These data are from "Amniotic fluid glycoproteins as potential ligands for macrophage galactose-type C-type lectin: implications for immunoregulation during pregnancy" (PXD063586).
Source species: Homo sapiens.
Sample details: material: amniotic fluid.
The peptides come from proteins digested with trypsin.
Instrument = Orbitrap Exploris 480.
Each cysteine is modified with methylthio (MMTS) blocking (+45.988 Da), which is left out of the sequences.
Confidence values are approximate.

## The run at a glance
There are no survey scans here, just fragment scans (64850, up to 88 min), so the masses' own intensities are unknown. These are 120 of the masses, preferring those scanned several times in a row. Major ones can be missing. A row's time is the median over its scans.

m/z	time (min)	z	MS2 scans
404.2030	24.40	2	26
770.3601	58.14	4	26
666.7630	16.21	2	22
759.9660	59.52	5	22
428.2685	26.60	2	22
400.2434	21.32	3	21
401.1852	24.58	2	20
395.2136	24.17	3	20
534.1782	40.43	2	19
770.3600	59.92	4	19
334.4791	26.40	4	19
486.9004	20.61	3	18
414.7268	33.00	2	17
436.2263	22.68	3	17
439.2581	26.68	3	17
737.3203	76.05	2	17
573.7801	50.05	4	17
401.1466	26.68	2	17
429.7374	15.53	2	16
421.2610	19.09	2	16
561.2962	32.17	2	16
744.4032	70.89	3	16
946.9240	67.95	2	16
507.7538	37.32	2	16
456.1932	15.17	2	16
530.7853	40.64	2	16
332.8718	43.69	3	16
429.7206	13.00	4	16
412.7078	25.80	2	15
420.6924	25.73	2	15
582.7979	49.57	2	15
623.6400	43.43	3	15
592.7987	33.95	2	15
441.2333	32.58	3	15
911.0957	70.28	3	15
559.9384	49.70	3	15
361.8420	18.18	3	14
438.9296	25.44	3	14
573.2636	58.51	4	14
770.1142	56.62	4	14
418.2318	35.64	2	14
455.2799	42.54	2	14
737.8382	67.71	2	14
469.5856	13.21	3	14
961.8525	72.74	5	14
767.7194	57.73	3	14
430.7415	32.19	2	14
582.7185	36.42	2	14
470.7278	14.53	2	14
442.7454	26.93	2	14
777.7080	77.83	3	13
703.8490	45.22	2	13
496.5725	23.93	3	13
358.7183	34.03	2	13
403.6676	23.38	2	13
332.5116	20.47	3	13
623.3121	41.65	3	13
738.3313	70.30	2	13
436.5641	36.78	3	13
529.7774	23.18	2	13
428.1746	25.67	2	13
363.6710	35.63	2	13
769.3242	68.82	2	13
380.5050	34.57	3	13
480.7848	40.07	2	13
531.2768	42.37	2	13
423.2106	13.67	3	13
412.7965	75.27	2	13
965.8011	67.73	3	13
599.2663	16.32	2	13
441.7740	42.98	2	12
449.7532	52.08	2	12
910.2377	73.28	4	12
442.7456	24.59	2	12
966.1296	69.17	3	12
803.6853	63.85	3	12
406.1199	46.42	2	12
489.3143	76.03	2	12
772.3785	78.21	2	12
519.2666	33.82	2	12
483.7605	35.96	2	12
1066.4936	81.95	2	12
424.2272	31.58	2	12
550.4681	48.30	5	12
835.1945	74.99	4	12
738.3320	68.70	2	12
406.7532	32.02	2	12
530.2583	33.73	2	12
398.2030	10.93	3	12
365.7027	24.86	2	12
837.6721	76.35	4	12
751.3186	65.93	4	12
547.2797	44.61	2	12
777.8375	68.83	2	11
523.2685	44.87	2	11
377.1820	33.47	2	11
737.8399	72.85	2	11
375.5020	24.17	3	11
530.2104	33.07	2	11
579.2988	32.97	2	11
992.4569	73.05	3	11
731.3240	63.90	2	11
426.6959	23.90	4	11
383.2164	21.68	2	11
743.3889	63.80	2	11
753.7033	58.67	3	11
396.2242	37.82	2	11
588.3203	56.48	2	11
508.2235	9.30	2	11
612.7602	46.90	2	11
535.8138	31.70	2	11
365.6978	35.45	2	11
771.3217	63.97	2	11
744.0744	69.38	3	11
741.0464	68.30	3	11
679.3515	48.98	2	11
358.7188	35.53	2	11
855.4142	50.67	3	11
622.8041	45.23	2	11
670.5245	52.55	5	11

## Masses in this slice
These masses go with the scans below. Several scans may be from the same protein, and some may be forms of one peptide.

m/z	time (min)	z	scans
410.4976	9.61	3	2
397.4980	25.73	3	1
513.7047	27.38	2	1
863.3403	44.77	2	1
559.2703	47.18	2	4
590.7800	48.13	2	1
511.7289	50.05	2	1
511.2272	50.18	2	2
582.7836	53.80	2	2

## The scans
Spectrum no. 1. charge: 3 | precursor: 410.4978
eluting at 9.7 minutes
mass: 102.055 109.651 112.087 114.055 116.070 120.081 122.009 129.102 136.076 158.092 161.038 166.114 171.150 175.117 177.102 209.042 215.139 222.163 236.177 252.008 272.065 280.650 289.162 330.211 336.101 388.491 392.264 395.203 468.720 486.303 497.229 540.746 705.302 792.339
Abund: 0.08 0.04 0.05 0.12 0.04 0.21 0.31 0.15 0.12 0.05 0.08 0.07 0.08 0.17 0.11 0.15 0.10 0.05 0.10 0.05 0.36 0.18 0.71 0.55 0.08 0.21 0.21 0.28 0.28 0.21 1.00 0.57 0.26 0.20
Interpretation: CSGFNDRDNR (99%)
Peaks accounted for: 112.09 imm(R-NH3), 120.08 imm(F), 122.01 a(1), 158.09 y(1)-NH3, 175.12 y(1), 209.04 a(2), 280.65 y(4)^2+, 289.16 y(2), 468.72 y(7)^2+, 497.23 y(8)^2+, 540.75 y(9)^2+

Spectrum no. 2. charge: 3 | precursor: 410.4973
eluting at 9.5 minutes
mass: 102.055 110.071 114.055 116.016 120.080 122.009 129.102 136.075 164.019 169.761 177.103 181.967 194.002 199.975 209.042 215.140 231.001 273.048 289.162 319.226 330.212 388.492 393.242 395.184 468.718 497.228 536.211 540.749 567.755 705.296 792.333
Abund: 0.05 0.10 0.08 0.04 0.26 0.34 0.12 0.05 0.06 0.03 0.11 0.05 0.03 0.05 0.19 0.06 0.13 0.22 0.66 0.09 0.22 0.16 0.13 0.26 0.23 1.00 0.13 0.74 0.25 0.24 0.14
Same precursor as scan 1 and at about the same time. The peaks in common include scan 1's y(2), y(7)^2+, y(8)^2+ and y(9)^2+.
Interpretation: CSGFNDRDNR (99%)
Peaks accounted for: 120.08 imm(F), 122.01 a(1), 209.04 a(2), 289.16 y(2), 395.18 y(6)^2+, 468.72 y(7)^2+, 497.23 y(8)^2+, 540.75 y(9)^2+

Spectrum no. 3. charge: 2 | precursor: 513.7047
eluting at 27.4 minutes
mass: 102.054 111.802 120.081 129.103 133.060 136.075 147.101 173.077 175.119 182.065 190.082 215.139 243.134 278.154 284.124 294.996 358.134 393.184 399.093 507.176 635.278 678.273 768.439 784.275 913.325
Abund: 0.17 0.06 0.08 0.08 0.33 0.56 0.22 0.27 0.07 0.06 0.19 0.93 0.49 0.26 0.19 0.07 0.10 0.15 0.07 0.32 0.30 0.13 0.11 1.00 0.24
Interpretation: LECGANDMK (98%)
Peaks accounted for: 102.05 imm(E), 129.10 y(1)-H2O, 215.14 a(2), 243.13 b(2), 278.15 y(2), 358.13 int. GAND, 393.18 y(3), 635.28 y(6), 784.28 y(7), 913.33 y(8)

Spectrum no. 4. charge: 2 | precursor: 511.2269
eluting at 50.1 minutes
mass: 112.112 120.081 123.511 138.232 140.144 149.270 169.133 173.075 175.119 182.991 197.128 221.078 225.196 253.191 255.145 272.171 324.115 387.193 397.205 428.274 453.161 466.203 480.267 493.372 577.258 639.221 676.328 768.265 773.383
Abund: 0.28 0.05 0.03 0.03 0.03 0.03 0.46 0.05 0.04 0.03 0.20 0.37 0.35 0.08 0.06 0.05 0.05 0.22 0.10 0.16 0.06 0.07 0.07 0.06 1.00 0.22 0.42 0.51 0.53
Interpretation: CVPVCGVPR (90%)
Peaks accounted for: 169.13 int. VP-CO, 175.12 y(1), 197.13 int. VP, 221.08 a(2), 255.15 y(2)-NH3, 272.17 y(2), 387.19 y(7)^2+, 577.26 y(5), 676.33 y(6), 773.38 y(7)

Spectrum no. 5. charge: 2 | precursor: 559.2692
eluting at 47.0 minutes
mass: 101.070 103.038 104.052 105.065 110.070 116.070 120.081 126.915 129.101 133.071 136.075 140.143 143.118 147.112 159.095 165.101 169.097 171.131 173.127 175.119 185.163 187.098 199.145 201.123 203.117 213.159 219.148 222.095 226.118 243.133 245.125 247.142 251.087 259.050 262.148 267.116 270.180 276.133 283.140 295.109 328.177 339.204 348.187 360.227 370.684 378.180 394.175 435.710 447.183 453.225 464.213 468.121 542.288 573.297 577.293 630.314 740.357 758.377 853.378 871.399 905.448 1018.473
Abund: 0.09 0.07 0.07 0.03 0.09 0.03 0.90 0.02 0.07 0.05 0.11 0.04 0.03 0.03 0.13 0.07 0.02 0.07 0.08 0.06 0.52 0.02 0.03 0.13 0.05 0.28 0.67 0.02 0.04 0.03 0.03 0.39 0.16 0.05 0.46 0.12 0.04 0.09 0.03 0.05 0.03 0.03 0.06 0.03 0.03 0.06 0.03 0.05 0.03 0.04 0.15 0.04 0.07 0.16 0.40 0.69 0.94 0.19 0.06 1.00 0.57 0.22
Interpretation: VFMYLSDSR (99%)
Peaks accounted for: 104.05 imm(M), 120.08 imm(F), 136.08 imm(Y), 173.13 int. LS-CO, 175.12 y(1), 201.12 int. LS, 219.15 a(2), 245.13 y(2)-NH3, 247.14 b(2), 262.15 y(2), 267.12 int. MY-CO, 295.11 int. MY, 370.68 y(6)^2+, 378.18 b(3), 447.18 y(4)-NH3, 464.21 y(4), 577.29 y(5), 740.36 y(6), 853.38 y(7)-H2O, 871.40 y(7), 1018.47 y(8)

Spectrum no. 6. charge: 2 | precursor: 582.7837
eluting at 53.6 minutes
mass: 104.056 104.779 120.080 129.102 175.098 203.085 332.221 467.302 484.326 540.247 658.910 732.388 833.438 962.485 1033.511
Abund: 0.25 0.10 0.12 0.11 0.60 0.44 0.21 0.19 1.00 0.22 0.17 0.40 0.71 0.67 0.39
Interpretation: MAETCVPVLR (99%)
Peaks accounted for: 104.06 imm(M), 203.09 b(2), 467.30 y(4)-NH3, 484.33 y(4), 732.39 y(6), 833.44 y(7), 962.49 y(8), 1033.51 y(9)

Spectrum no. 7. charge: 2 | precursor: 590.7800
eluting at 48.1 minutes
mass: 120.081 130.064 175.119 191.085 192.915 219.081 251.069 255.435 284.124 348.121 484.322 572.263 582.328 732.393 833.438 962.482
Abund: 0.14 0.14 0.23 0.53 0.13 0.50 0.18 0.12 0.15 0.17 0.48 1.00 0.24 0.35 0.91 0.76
Compared with scan 6, the neutral mass is about 15.99 Da heavier. The peaks in common include that scan's y(4), y(6), y(7) and y(8). Shifted by that mass: that scan's b(2) to 219.08.
Interpretation: M[+15.9949]AETCVPVLR (99%)
Peaks accounted for: 175.12 y(1), 191.09 a(2), 219.08 b(2), 284.12 b(3)-CH4SO, 348.12 b(3), 484.32 y(4), 732.39 y(6), 833.44 y(7), 962.48 y(8)

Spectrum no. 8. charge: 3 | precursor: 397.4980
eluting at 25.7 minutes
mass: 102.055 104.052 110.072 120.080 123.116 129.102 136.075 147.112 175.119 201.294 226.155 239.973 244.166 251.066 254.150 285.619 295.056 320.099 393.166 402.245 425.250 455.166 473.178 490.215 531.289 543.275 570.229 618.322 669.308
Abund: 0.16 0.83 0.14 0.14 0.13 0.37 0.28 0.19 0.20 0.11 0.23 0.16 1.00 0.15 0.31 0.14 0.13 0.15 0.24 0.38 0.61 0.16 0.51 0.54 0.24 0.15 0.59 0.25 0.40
Interpretation: YHGDPMPCPK (99%)
Peaks accounted for: 104.05 imm(M), 110.07 imm(H), 129.10 y(1)-H2O, 136.08 imm(Y), 147.11 y(1), 226.16 y(2)-H2O, 244.17 y(2), 285.62 b(5)^2+, 393.17 y(3), 455.17 b(4)-H2O, 473.18 b(4), 490.22 y(4), 570.23 b(5)

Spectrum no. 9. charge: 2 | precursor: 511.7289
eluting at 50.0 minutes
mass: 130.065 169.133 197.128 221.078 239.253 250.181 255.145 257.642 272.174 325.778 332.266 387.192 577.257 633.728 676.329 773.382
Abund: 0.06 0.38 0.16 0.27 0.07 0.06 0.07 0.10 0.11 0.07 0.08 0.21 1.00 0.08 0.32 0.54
Interpretation: CVPVCGVPR via the M+1 peak (99%)
Peaks accounted for: 169.13 int. VP-CO, 197.13 int. VP, 221.08 a(2), 255.15 y(2)-NH3, 272.17 y(2), 387.19 y(7)^2+, 577.26 y(5), 676.33 y(6), 773.38 y(7)

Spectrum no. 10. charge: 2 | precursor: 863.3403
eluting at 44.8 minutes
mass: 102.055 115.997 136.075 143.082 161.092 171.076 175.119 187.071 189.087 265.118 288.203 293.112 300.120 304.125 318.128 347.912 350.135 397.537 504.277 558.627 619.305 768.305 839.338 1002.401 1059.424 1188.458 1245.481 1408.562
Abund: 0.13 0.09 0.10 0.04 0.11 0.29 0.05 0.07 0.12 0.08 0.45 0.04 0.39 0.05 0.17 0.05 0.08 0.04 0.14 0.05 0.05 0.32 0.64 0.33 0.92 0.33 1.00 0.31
Interpretation: STEYGEGYACDTDLR (99%)
Peaks accounted for: 102.06 imm(E), 136.08 imm(Y), 161.09 a(2), 171.08 b(2)-H2O, 175.12 y(1), 187.07 int. GE, 189.09 b(2), 265.12 int. EY-CO, 288.20 y(2), 293.11 int. EY, 300.12 b(3)-H2O, 318.13 b(3), 350.14 int. EYG, 504.28 y(4), 619.31 y(5), 768.31 y(6), 839.34 y(7), 1002.40 y(8), 1059.42 y(9), 1188.46 y(10), 1245.48 y(11), 1408.56 y(12)

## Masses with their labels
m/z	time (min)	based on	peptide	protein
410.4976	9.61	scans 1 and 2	CSGFNDRDNR	UMOD
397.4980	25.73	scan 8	YHGDPMPCPK	C1S
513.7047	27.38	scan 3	LECGANDMK	UMOD
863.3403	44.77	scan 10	STEYGEGYACDTDLR	UMOD
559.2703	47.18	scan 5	VFMYLSDSR	UMOD
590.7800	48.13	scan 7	M[+15.9949]AETCVPVLR	UMOD
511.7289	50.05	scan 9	CVPVCGVPR via the M+1 peak	C1S
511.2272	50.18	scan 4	CVPVCGVPR	C1S
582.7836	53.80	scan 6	MAETCVPVLR	UMOD

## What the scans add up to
- Scans 1, 2, 3, 5, 6, 7 and 10: 5 peptides of Uromodulin (UMOD, P07911). These scans cover residues 186-200, 213-222, 333-341 and 357-375 of its 640 residues.
- Scans 4, 8 and 9: 2 peptides of Complement C1s subcomponent (C1S, P09871). These scans cover residues 287-296 and 421-429 of its 688 residues.